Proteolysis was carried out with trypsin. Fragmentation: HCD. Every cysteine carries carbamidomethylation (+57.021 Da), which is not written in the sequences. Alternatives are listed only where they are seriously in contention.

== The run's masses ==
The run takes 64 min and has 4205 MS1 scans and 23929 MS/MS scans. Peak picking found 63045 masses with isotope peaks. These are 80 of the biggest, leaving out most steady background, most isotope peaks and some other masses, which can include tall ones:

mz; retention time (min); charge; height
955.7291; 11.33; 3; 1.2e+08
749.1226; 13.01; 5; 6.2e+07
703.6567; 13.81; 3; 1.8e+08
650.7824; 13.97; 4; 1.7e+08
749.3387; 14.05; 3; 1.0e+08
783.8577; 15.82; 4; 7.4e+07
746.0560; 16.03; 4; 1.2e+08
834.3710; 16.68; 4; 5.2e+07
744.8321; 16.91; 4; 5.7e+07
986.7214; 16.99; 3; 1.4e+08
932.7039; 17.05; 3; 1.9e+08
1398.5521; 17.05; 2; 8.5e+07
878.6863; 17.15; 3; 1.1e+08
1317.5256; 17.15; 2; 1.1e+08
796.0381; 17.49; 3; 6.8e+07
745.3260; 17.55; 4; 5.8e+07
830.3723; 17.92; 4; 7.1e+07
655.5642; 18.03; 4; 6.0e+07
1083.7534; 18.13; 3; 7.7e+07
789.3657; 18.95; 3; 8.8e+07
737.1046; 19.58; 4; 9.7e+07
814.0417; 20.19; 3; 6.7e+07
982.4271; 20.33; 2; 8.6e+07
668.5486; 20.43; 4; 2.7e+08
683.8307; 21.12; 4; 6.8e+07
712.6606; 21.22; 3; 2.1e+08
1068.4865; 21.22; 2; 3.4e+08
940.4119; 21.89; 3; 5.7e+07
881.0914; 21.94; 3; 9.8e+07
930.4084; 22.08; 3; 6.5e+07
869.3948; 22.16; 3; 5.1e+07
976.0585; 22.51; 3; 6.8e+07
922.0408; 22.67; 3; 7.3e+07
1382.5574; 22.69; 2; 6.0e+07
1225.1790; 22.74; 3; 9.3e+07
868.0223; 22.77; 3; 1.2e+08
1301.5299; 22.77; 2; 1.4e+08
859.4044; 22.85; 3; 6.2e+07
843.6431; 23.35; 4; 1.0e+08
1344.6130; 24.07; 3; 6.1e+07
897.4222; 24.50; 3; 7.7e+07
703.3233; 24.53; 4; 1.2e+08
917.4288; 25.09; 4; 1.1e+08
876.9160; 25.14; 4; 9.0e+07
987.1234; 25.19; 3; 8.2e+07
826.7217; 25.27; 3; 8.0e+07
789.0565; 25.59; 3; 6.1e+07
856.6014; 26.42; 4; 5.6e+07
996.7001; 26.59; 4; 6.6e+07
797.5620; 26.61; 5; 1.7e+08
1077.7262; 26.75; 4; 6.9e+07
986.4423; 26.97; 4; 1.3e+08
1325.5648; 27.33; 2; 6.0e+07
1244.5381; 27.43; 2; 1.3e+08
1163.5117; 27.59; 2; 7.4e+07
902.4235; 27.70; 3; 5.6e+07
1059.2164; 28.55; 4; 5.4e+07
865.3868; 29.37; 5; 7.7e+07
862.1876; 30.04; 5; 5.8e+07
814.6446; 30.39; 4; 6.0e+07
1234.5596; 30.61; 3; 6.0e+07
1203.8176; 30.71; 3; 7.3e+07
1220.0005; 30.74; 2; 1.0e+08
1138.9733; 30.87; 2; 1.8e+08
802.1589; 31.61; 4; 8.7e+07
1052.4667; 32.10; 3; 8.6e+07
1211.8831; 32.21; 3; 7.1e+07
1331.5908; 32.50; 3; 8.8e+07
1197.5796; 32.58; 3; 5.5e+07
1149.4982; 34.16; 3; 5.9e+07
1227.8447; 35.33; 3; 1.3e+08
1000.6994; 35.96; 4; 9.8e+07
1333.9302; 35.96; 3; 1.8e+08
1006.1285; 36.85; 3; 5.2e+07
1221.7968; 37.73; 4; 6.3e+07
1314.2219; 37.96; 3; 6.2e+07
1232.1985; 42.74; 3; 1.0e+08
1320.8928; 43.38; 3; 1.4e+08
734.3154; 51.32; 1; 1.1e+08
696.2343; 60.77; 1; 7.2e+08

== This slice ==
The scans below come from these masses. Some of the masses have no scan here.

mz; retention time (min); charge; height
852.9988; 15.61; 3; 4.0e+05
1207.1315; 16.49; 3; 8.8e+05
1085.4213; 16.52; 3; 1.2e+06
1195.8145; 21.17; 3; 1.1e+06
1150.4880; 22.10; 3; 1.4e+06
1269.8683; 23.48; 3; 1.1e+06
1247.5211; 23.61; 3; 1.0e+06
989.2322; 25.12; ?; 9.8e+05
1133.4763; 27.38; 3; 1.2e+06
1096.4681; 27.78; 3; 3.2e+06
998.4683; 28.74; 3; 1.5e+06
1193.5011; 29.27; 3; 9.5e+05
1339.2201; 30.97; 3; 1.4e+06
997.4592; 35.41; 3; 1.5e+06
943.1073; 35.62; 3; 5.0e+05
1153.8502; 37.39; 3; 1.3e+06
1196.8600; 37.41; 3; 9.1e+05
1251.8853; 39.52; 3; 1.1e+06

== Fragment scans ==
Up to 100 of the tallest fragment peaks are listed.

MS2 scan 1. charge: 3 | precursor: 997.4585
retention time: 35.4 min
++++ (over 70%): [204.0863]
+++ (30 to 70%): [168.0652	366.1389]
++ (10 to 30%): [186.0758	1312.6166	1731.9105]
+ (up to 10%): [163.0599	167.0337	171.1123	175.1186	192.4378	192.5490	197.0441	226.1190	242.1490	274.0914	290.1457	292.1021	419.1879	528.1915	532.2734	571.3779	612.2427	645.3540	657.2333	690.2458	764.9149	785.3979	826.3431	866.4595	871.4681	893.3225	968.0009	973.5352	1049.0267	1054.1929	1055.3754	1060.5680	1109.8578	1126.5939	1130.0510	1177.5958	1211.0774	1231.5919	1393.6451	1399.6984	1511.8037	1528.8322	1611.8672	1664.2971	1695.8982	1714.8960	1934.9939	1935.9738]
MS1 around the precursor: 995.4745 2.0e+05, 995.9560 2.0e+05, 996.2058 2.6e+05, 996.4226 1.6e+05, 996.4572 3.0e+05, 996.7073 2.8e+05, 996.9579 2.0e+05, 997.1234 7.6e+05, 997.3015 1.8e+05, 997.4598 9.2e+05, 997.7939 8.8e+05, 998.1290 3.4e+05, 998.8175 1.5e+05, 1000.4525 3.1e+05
Ions assigned:
y1: 175.1186
y2: 290.1457
y3: 419.1879
y4: 532.2734
y5: 645.3540
y8: 973.5352
y9: 1060.5680
b2: 171.1123
b3: 242.1490
b9-H2O: 866.4595
oxonium HexNAc-2H2O: 168.0652
oxonium HexNAc-H2O: 186.0758
oxonium HexNAc: 204.0863
oxonium HexHexNAc: 366.1389
oxonium Hex2HexNAc: 528.1915
Y0++: 764.9149
Y2++: 968.0009
Y3++: 1049.0267
Y4++: 1130.0510
Y5++: 1211.0774
Y0: 1528.8322
Y1: 1731.9105
Y2: 1934.9939
Best match: LGALNSSLQLLEDR with an N-glycan of about 1461 Da, composition not settled, taking the precursor as the M+1 isotope peak
ID confidence: strong, 90%

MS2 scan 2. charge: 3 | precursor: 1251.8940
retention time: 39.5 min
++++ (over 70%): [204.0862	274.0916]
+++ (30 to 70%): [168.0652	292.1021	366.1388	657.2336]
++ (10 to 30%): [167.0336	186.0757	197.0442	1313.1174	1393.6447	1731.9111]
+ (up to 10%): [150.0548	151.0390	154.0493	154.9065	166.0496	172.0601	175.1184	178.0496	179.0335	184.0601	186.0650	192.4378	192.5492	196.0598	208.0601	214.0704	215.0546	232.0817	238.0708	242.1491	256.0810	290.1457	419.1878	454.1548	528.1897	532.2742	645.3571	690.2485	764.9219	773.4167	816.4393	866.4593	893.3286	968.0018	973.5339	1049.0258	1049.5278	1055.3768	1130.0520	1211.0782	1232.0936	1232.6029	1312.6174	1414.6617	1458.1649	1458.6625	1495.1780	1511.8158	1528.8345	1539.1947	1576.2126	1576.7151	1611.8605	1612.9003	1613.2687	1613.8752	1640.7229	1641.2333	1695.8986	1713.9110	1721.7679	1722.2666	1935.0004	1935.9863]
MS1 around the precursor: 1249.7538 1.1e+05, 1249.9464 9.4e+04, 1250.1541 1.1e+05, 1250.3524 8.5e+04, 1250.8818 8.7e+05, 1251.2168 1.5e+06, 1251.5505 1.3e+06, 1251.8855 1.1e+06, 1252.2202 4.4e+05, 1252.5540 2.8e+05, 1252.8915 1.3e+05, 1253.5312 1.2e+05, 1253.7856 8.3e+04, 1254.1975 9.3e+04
Ions assigned:
y1: 175.1184
y2: 290.1457
y3: 419.1878
y4: 532.2742
y5: 645.3571
y6: 773.4167
y8: 973.5339
b3: 242.1491
b9-H2O: 866.4593
oxonium HexNAc-2H2O: 168.0652
oxonium HexNAc-H2O: 186.0757
oxonium HexNAc: 204.0862
oxonium HexHexNAc: 366.1388
oxonium Hex2HexNAc: 528.1897
Y0++: 764.9219
Y2++: 968.0018
Y3++: 1049.0258
Y4++: 1130.0520
Y5++: 1211.0782
Y0: 1528.8345
Y1: 1731.9111
Y2: 1935.0004
Y3++ isotope: 1049.5278
Best match: LGALNSSLQLLEDR carrying about 2223 Da of N-glycan of unsettled composition, taking the precursor as the M+2 isotope peak
ID confidence: strong, 90%

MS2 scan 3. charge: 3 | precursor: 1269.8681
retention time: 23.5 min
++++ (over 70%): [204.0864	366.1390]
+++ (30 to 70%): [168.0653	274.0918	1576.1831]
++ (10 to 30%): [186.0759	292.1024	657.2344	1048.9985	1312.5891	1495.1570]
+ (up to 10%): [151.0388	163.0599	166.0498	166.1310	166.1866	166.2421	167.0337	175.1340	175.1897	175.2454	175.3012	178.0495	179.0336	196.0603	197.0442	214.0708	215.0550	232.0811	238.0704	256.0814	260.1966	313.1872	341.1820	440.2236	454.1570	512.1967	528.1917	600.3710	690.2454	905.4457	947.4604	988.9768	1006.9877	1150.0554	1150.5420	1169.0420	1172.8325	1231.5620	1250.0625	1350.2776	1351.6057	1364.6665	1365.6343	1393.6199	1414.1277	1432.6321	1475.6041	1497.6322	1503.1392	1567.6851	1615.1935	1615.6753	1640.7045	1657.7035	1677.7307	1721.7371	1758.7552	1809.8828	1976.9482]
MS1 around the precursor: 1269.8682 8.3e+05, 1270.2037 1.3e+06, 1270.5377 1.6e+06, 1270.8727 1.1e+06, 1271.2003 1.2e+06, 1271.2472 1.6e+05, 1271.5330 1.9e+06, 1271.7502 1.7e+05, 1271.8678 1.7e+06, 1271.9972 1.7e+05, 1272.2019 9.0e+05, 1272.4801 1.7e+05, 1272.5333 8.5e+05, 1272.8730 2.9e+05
Ions assigned: -
Best match: unknown

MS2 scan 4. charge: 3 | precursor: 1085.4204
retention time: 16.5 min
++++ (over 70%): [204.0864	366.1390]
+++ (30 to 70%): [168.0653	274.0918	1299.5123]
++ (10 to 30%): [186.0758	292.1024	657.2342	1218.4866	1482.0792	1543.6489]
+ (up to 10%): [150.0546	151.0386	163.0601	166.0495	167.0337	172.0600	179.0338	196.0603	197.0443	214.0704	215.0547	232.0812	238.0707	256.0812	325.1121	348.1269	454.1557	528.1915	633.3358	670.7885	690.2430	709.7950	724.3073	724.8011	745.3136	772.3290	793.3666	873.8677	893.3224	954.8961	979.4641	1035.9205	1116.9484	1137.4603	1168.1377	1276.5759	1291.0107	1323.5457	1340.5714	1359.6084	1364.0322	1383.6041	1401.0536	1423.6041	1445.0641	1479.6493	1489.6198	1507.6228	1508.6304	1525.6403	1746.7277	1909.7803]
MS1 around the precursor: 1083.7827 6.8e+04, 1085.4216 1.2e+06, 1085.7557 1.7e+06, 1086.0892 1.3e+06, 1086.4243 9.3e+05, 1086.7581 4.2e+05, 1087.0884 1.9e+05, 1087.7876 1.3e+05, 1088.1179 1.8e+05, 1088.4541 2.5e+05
Ions assigned: -
Best match: none found

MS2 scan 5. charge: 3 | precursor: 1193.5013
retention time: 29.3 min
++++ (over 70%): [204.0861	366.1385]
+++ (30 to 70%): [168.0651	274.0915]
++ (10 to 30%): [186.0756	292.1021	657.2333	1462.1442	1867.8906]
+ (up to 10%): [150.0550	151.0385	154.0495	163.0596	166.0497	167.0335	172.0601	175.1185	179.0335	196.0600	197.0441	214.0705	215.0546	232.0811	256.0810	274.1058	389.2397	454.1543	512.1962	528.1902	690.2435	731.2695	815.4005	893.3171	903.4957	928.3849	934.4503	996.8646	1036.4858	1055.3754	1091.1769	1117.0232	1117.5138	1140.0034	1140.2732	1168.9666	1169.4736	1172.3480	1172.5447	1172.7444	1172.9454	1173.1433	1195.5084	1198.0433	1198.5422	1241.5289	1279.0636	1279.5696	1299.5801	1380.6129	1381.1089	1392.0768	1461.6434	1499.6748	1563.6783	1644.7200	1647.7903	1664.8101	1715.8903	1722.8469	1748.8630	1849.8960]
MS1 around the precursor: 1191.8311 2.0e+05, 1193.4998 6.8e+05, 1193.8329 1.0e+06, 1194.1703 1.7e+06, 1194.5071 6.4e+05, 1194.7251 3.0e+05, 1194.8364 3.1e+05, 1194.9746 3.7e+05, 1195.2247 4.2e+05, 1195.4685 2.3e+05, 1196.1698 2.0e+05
Ions assigned: -
Best match: no confident match

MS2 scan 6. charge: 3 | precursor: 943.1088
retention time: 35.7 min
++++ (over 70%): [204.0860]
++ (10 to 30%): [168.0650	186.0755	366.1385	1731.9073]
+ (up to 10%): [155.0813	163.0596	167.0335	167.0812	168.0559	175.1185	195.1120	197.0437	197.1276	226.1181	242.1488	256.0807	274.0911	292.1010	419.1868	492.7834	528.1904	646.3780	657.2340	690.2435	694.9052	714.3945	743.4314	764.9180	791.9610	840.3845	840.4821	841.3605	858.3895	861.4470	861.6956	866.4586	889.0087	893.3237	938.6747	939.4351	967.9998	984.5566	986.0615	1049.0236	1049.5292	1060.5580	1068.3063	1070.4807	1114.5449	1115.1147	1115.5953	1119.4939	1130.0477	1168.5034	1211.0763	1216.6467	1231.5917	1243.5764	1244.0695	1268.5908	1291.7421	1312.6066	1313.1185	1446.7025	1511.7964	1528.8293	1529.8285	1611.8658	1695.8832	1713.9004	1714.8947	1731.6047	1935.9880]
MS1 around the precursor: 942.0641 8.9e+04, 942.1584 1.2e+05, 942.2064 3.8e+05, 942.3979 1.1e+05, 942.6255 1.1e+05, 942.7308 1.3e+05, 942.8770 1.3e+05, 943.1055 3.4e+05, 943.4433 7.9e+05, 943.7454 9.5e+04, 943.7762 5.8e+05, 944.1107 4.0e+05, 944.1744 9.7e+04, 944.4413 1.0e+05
Ions assigned:
y1: 175.1185
y3: 419.1868
y9: 1060.5580
b3: 242.1488
b9-H2O: 866.4586
oxonium HexNAc-2H2O: 168.0650
oxonium HexNAc-H2O: 186.0755
oxonium HexNAc: 204.0860
oxonium HexHexNAc: 366.1385
oxonium Hex2HexNAc: 528.1904
Y0++: 764.9180
Y2++: 967.9998
Y3++: 1049.0236
Y4++: 1130.0477
Y5++: 1211.0763
Y0: 1528.8293
Y1: 1731.9073
Y3++ isotope: 1049.5292
Y0 isotope: 1529.8285
Best match: LGALNSSLQLLEDR, glycosylated (about 1298 Da of glycan, composition uncertain)
ID confidence: strong, 90%

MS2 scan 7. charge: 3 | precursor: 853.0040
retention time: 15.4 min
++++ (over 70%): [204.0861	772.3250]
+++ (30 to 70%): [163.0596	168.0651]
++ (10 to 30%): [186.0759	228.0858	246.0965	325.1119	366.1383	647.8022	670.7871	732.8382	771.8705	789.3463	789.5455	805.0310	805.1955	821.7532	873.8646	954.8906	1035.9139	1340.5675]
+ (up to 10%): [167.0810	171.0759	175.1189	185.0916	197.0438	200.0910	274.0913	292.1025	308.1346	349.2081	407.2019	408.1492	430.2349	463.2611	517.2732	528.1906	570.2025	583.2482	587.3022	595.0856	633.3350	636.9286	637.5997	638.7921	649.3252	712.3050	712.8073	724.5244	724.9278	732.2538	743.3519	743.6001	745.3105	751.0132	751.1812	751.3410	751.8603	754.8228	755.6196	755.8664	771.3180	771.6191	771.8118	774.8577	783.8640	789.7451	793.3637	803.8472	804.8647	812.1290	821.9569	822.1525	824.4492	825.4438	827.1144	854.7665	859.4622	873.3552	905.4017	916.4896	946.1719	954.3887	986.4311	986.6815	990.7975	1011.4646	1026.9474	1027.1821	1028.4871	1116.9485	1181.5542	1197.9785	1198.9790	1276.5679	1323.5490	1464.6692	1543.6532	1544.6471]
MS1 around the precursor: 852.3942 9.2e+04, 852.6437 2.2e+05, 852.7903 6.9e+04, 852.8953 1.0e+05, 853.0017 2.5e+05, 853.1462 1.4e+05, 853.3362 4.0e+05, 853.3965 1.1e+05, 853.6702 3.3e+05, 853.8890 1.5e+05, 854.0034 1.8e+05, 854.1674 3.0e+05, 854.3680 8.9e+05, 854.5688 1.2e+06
Ions assigned:
y3: 349.2081
y5: 633.3350
y6: 793.3637
oxonium HexNAc-2H2O: 168.0651
oxonium HexNAc-H2O: 186.0759
oxonium HexNAc: 204.0861
oxonium HexHexNAc: 366.1383
oxonium Hex2HexNAc: 528.1906
Y3+++: 636.9286
Y0++: 670.7871
Y1++: 772.3250
Y2++: 873.8646
Y3++: 954.8906
Y4++: 1035.9139
Y5++: 1116.9485
Y0: 1340.5675
Y1: 1543.6532
Y1 isotope: 1544.6471
Best match: NGSAAM(ox)CHFTTK, glycosylated (about 1216 Da of glycan, composition uncertain)
ID confidence: strong, 90%

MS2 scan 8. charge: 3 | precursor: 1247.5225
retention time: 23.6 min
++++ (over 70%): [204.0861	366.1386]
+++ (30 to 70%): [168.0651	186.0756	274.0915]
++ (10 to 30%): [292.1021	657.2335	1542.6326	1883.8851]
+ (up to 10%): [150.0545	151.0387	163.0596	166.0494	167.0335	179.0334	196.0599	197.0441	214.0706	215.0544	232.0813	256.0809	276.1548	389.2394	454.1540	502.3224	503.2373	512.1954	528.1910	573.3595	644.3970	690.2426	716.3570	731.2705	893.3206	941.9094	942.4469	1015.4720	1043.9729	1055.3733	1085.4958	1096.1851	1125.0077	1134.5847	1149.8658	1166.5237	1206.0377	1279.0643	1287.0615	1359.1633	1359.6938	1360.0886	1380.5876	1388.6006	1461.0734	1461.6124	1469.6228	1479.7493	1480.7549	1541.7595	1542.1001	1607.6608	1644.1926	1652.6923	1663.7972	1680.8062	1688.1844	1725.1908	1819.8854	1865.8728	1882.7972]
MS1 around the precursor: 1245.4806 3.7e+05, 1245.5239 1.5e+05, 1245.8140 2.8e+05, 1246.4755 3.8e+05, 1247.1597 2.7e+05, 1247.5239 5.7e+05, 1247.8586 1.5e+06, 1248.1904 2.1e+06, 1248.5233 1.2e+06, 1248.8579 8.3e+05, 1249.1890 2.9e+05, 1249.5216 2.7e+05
Ions assigned:
y2: 276.1548
y3: 389.2394
y4: 502.3224
y5: 573.3595
y6: 644.3970
y10: 1134.5847
oxonium HexNAc-2H2O: 168.0651
oxonium HexNAc-H2O: 186.0756
oxonium HexNAc: 204.0861
oxonium NeuAc-H2O: 274.0915
oxonium NeuAc: 292.1021
oxonium HexHexNAc: 366.1386
oxonium HexHexNAcFuc: 512.1954
oxonium Hex2HexNAc: 528.1910
oxonium HexHexNAcNeuAc: 657.2335
Y1++: 942.4469
Y1+Fuc++: 1015.4720
Y3++: 1125.0077
Y4++: 1206.0377
Y5++: 1287.0615
Y0: 1680.8062
Y1: 1883.8851
Best match: ETN(HexNAc4Hex5Fuc1NeuAc1)TTSQM(ox)QAALLEK
ID confidence: strong, 90%

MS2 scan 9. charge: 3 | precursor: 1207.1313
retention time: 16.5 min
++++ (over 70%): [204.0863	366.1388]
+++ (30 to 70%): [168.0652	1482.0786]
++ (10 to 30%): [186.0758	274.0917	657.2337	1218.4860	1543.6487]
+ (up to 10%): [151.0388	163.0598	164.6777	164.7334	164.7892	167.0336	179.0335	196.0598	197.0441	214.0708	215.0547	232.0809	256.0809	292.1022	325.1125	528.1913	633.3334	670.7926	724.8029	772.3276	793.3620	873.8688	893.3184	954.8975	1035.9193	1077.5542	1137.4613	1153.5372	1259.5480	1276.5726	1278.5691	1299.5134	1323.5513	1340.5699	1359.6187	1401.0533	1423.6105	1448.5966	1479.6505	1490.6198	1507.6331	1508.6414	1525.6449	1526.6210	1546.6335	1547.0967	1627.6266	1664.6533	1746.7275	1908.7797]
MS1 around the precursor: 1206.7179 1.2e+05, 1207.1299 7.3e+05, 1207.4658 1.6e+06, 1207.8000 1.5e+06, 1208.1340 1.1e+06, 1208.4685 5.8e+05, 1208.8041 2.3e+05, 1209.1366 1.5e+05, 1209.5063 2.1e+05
Ions assigned: -
Best match: none found

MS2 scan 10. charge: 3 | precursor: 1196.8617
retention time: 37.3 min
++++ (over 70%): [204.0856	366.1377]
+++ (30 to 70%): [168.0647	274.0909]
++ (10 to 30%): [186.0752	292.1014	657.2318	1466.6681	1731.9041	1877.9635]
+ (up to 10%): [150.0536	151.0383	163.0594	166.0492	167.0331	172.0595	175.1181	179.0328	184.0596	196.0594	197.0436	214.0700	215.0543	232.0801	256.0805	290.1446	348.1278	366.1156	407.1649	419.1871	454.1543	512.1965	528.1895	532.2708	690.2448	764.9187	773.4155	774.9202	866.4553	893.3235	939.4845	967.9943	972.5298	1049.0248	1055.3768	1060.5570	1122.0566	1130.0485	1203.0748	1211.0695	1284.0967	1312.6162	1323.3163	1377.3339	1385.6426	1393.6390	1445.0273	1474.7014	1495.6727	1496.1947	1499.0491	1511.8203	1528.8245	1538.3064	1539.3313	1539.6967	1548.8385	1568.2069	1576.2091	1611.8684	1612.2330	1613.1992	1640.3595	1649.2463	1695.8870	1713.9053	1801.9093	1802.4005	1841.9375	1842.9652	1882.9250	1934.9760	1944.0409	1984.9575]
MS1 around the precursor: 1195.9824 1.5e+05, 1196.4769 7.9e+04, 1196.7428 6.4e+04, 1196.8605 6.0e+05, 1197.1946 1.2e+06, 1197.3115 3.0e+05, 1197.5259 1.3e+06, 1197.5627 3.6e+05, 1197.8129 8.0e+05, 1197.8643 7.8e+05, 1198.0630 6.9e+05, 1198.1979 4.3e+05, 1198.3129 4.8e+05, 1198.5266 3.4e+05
Ions assigned:
y1: 175.1181
y2: 290.1446
y3: 419.1871
y4: 532.2708
y6: 773.4155
y9: 1060.5570
oxonium HexNAc-2H2O: 168.0647
oxonium HexNAc-H2O: 186.0752
oxonium HexNAc: 204.0856
oxonium NeuAc-H2O: 274.0909
oxonium NeuAc: 292.1014
oxonium HexHexNAc: 366.1377
oxonium HexHexNAcFuc: 512.1965
oxonium Hex2HexNAc: 528.1895
oxonium HexHexNAcNeuAc: 657.2318
Y0++: 764.9187
Y1++: 866.4553
Y1+Fuc++: 939.4845
Y2++: 967.9943
Y3++: 1049.0248
Y4++: 1130.0485
Y5++: 1211.0695
Y0: 1528.8245
Y1: 1731.9041
Y1+Fuc: 1877.9635
Y2: 1934.9760
Best match: LGALN(HexNAc4Hex5Fuc1NeuAc1)SSLQLLEDR
ID confidence: strong, 90%

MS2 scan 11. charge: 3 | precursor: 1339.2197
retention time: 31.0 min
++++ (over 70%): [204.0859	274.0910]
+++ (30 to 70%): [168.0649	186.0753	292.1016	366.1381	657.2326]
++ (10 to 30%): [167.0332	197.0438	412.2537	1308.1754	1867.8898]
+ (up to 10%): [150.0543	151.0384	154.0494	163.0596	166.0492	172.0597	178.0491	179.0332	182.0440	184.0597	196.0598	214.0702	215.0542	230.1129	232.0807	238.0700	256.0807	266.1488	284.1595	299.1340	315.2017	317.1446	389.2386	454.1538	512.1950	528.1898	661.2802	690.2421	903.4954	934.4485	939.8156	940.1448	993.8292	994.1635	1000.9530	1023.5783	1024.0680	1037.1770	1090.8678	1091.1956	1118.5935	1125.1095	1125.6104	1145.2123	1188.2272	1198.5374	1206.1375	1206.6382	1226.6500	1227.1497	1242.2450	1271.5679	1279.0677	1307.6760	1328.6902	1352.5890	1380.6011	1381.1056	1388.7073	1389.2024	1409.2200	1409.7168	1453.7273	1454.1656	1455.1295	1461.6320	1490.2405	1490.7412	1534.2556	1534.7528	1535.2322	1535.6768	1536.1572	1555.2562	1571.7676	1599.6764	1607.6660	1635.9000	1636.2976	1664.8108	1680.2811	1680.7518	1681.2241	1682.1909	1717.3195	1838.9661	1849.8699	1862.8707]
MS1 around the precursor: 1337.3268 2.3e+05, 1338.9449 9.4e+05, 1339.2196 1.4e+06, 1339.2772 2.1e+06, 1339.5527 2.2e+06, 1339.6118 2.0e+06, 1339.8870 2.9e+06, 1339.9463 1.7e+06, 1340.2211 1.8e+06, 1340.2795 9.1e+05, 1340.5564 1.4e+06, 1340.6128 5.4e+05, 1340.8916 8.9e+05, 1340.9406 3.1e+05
Ions assigned:
y3: 389.2386
y8: 903.4954
y10: 1118.5935
a3: 317.1446
oxonium HexNAc-2H2O: 168.0649
oxonium HexNAc-H2O: 186.0753
oxonium HexNAc: 204.0859
oxonium NeuAc-H2O: 274.0910
oxonium NeuAc: 292.1016
oxonium HexHexNAc: 366.1381
oxonium HexHexNAcFuc: 512.1950
oxonium Hex2HexNAc: 528.1898
oxonium HexHexNAcNeuAc: 657.2326
Y1++: 934.4485
Y5++: 1279.0677
Y0: 1664.8108
Y1: 1867.8898
Best match: ETN(HexNAc4Hex5Fuc1NeuAc2)TTSQMQAALLEK
ID confidence: strong, 90%

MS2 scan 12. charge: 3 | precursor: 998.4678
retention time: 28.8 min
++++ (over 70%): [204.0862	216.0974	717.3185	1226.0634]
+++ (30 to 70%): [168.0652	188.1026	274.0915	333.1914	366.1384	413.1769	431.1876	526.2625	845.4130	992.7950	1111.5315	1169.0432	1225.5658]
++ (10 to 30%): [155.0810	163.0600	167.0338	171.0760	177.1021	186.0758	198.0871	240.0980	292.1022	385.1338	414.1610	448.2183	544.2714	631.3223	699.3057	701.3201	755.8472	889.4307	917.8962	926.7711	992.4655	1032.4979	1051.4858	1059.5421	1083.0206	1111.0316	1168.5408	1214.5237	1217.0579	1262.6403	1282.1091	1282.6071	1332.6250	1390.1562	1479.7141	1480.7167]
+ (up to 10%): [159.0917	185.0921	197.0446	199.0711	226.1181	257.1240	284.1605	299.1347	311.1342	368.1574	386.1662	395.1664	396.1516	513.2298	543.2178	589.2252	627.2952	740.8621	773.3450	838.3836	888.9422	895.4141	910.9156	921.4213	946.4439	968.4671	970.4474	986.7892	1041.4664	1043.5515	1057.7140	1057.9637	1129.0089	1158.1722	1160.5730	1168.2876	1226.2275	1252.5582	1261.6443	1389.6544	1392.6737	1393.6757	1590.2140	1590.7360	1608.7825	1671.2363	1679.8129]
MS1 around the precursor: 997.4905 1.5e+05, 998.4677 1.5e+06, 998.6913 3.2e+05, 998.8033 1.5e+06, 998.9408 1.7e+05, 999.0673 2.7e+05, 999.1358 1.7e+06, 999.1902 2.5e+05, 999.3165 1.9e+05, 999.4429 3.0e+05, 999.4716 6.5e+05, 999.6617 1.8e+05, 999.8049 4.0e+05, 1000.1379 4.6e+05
Ions assigned:
y2: 333.1914
y3: 448.2183
y6: 717.3185
y7: 845.4130
y9: 1059.5421
y11: 1261.6443
y11++: 631.3223
y12: 1392.6737
y13: 1479.7141
y20++: 1111.0316
y21++: 1168.5408
y22++: 1225.5658
y23++: 1282.1091
y24++: 1332.6250
y25++: 1389.6544
y25+++: 926.7711
b2: 216.0974
b4: 431.1876
b5: 544.2714
b7: 773.3450
y6-H2O: 699.3057
y14-NH3: 1590.7360
y16-NH3++: 895.4141
y22-NH3++: 1217.0579
b2-H2O: 198.0871
b2-NH3: 199.0711
b4-H2O: 413.1769
b4-NH3: 414.1610
b5-H2O: 526.2625
b10-H2O: 1041.4664
a2: 188.1026
p-H2O+++: 992.4655
p-NH3+++: 992.7950
int(PG): 155.0810
int(QQ): 257.1240
int(PGDD): 385.1338
immonium W: 159.0917
y20++ isotope: 1111.5315
y21++ isotope: 1169.0432
y22++ isotope: 1226.0634
y11 isotope: 1262.6403
y23++ isotope: 1282.6071
y25++ isotope: 1390.1562
y12 isotope: 1393.6757
y13 isotope: 1480.7167
Best match: NTNTINN(deam)GTQQQAQSMTTTIKPGDDWK
ID confidence: strong, 90%

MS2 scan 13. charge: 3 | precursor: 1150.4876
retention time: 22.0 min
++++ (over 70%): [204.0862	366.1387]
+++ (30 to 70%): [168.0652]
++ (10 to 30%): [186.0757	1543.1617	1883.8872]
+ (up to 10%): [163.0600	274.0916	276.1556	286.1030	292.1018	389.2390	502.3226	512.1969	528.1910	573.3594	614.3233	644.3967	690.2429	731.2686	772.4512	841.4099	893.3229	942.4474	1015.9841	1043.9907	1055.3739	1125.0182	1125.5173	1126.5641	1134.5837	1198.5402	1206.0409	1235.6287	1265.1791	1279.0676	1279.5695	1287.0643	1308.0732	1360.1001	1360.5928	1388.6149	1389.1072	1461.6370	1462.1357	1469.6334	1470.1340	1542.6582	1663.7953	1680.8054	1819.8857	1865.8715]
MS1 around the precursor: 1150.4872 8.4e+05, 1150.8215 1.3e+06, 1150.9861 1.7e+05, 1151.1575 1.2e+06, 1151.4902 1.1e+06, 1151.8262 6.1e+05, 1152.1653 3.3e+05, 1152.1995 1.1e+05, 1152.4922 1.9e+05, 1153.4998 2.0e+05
Ions assigned:
y2: 276.1556
y3: 389.2390
y4: 502.3226
y5: 573.3594
y6: 644.3967
y7: 772.4512
y10: 1134.5837
y11: 1235.6287
oxonium HexNAc-2H2O: 168.0652
oxonium HexNAc-H2O: 186.0757
oxonium HexNAc: 204.0862
oxonium HexHexNAc: 366.1387
oxonium HexHexNAcFuc: 512.1969
oxonium Hex2HexNAc: 528.1910
Y1++: 942.4474
Y2++: 1043.9907
Y3++: 1125.0182
Y4++: 1206.0409
Y5++: 1287.0643
Y0: 1680.8054
Y1: 1883.8872
Y3++ isotope: 1125.5173
Best match: ETNTTSQM(ox)QAALLEK plus an N-glycan near 1769 Da; its composition is open
ID confidence: strong, 90%

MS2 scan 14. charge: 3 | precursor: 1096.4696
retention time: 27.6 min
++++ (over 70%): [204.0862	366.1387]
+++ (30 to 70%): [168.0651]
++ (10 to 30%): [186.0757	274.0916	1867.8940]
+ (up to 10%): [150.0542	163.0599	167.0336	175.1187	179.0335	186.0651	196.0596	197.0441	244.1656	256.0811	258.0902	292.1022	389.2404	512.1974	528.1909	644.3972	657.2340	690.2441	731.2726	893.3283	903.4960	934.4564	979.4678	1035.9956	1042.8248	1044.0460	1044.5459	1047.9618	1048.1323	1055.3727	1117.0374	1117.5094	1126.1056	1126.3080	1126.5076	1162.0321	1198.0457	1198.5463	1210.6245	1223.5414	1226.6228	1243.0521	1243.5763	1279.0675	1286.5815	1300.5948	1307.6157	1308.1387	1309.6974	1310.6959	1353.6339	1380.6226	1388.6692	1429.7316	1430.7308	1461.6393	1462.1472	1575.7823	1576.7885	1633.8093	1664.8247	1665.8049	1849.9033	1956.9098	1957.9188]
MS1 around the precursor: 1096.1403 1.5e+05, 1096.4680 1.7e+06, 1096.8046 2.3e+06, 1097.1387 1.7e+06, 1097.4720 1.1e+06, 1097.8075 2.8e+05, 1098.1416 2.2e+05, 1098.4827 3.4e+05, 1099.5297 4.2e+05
Ions assigned:
y3: 389.2404
y6: 644.3972
y8: 903.4960
oxonium HexNAc-2H2O: 168.0651
oxonium HexNAc-H2O: 186.0757
oxonium HexNAc: 204.0862
oxonium HexHexNAc: 366.1387
oxonium Hex2HexNAc: 528.1909
Y1++: 934.4564
Y2++: 1035.9956
Y3++: 1117.0374
Y4++: 1198.0457
Y5++: 1279.0675
Y0: 1664.8247
Y1: 1867.8940
Y4++ isotope: 1198.5463
Best match: ETNTTSQMQAALLEK with an N-glycan of about 1623 Da, composition not settled
ID confidence: strong, 90%

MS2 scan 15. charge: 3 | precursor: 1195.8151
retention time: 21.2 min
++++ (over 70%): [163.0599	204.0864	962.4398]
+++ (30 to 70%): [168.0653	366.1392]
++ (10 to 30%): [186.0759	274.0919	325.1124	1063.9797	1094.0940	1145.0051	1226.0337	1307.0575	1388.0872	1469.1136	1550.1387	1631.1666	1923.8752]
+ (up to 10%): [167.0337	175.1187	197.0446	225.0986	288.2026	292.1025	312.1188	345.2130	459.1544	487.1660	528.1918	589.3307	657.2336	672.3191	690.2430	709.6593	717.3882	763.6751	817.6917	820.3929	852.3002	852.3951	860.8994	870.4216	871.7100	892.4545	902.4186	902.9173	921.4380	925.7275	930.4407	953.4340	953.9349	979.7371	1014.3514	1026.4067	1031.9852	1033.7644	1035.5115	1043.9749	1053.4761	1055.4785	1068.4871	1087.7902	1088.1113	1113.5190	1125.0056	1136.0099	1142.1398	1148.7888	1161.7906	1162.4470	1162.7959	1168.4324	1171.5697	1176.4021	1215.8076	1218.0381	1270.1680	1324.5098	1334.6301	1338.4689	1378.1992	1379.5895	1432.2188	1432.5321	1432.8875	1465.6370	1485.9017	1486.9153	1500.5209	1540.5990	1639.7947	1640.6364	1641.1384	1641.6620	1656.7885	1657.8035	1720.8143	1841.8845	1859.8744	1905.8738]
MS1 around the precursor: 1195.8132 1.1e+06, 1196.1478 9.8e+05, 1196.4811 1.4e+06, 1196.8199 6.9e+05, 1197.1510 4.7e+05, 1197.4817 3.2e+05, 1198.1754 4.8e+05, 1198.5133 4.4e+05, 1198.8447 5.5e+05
Ions assigned:
y1: 175.1187
y2: 288.2026
y5: 589.3307
y6: 717.3882
b3-H2O: 312.1188
b4-H2O: 459.1544
oxonium HexNAc-2H2O: 168.0653
oxonium HexNAc-H2O: 186.0759
oxonium HexNAc: 204.0864
oxonium HexHexNAc: 366.1392
oxonium Hex2HexNAc: 528.1918
Y2+++: 709.6593
Y3+++: 763.6751
Y4+++: 817.6917
Y0++: 860.8994
Y5+++: 871.7100
Y1++: 962.4398
Y2++: 1063.9797
Y3++: 1145.0051
Y4++: 1226.0337
Y5++: 1307.0575
Y0: 1720.8143
Y1: 1923.8752
Best match: EEAM(ox)LYHNQTAELR plus an N-glycan near 1865 Da; its composition is open
ID confidence: strong, 90%

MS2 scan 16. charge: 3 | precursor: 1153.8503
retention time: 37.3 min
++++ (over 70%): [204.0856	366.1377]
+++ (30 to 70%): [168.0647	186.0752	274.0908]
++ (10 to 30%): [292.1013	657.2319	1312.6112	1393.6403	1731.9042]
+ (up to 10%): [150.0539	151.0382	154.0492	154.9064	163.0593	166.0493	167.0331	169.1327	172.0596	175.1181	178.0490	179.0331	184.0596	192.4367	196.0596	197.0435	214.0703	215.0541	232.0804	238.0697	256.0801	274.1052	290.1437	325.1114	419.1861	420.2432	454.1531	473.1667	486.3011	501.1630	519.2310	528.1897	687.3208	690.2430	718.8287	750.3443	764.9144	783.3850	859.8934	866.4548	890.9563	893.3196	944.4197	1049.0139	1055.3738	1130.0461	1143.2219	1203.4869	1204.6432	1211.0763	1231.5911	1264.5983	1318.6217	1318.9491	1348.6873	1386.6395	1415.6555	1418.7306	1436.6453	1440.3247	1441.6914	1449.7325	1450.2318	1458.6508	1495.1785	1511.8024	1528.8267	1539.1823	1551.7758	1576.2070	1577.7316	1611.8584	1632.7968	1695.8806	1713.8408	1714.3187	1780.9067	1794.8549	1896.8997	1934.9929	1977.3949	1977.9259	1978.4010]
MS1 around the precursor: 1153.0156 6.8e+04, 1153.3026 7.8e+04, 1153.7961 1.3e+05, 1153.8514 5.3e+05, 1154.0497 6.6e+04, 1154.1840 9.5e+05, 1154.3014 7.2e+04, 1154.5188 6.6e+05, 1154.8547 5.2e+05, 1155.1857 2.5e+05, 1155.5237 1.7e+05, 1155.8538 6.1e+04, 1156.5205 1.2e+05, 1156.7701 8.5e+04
Ions assigned:
y1: 175.1181
y2: 290.1437
y3: 419.1861
oxonium HexNAc-2H2O: 168.0647
oxonium HexNAc-H2O: 186.0752
oxonium HexNAc: 204.0856
oxonium HexHexNAc: 366.1377
oxonium Hex2HexNAc: 528.1897
Y0++: 764.9144
Y1++: 866.4548
Y3++: 1049.0139
Y4++: 1130.0461
Y5++: 1211.0763
Y0: 1528.8267
Y1: 1731.9042
Y2: 1934.9929
Best match: LGALNSSLQLLEDR, glycosylated (about 1931 Da of glycan, composition uncertain)
ID confidence: strong, 90%

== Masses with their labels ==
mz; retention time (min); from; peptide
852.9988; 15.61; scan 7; NGSAAM(ox)CHFTTK plus an N-glycan near 1216 Da; its composition is open
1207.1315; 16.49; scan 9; unknown
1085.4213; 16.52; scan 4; unknown
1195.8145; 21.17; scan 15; EEAM(ox)LYHNQTAELR with an N-glycan of about 1865 Da, composition not settled
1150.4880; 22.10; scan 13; ETNTTSQM(ox)QAALLEK, glycosylated (about 1769 Da of glycan, composition uncertain)
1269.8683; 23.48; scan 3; unknown
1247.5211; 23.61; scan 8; ETN(HexNAc4Hex5Fuc1NeuAc1)TTSQM(ox)QAALLEK
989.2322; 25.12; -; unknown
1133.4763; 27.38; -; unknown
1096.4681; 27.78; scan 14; ETNTTSQMQAALLEK carrying about 1623 Da of N-glycan of unsettled composition
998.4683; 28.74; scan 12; NTNTINN(deam)GTQQQAQSMTTTIKPGDDWK
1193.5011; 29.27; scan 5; unknown
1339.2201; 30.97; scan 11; ETN(HexNAc4Hex5Fuc1NeuAc2)TTSQMQAALLEK
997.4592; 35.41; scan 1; LGALNSSLQLLEDR, glycosylated (about 1461 Da of glycan, composition uncertain), taking the precursor as the M+1 isotope peak
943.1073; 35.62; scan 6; LGALNSSLQLLEDR plus an N-glycan near 1298 Da; its composition is open
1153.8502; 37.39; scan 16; LGALNSSLQLLEDR, glycosylated (about 1931 Da of glycan, composition uncertain)
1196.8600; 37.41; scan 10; LGALN(HexNAc4Hex5Fuc1NeuAc1)SSLQLLEDR
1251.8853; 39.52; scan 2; LGALNSSLQLLEDR, glycosylated (about 2223 Da of glycan, composition uncertain), taking the precursor as the M+2 isotope peak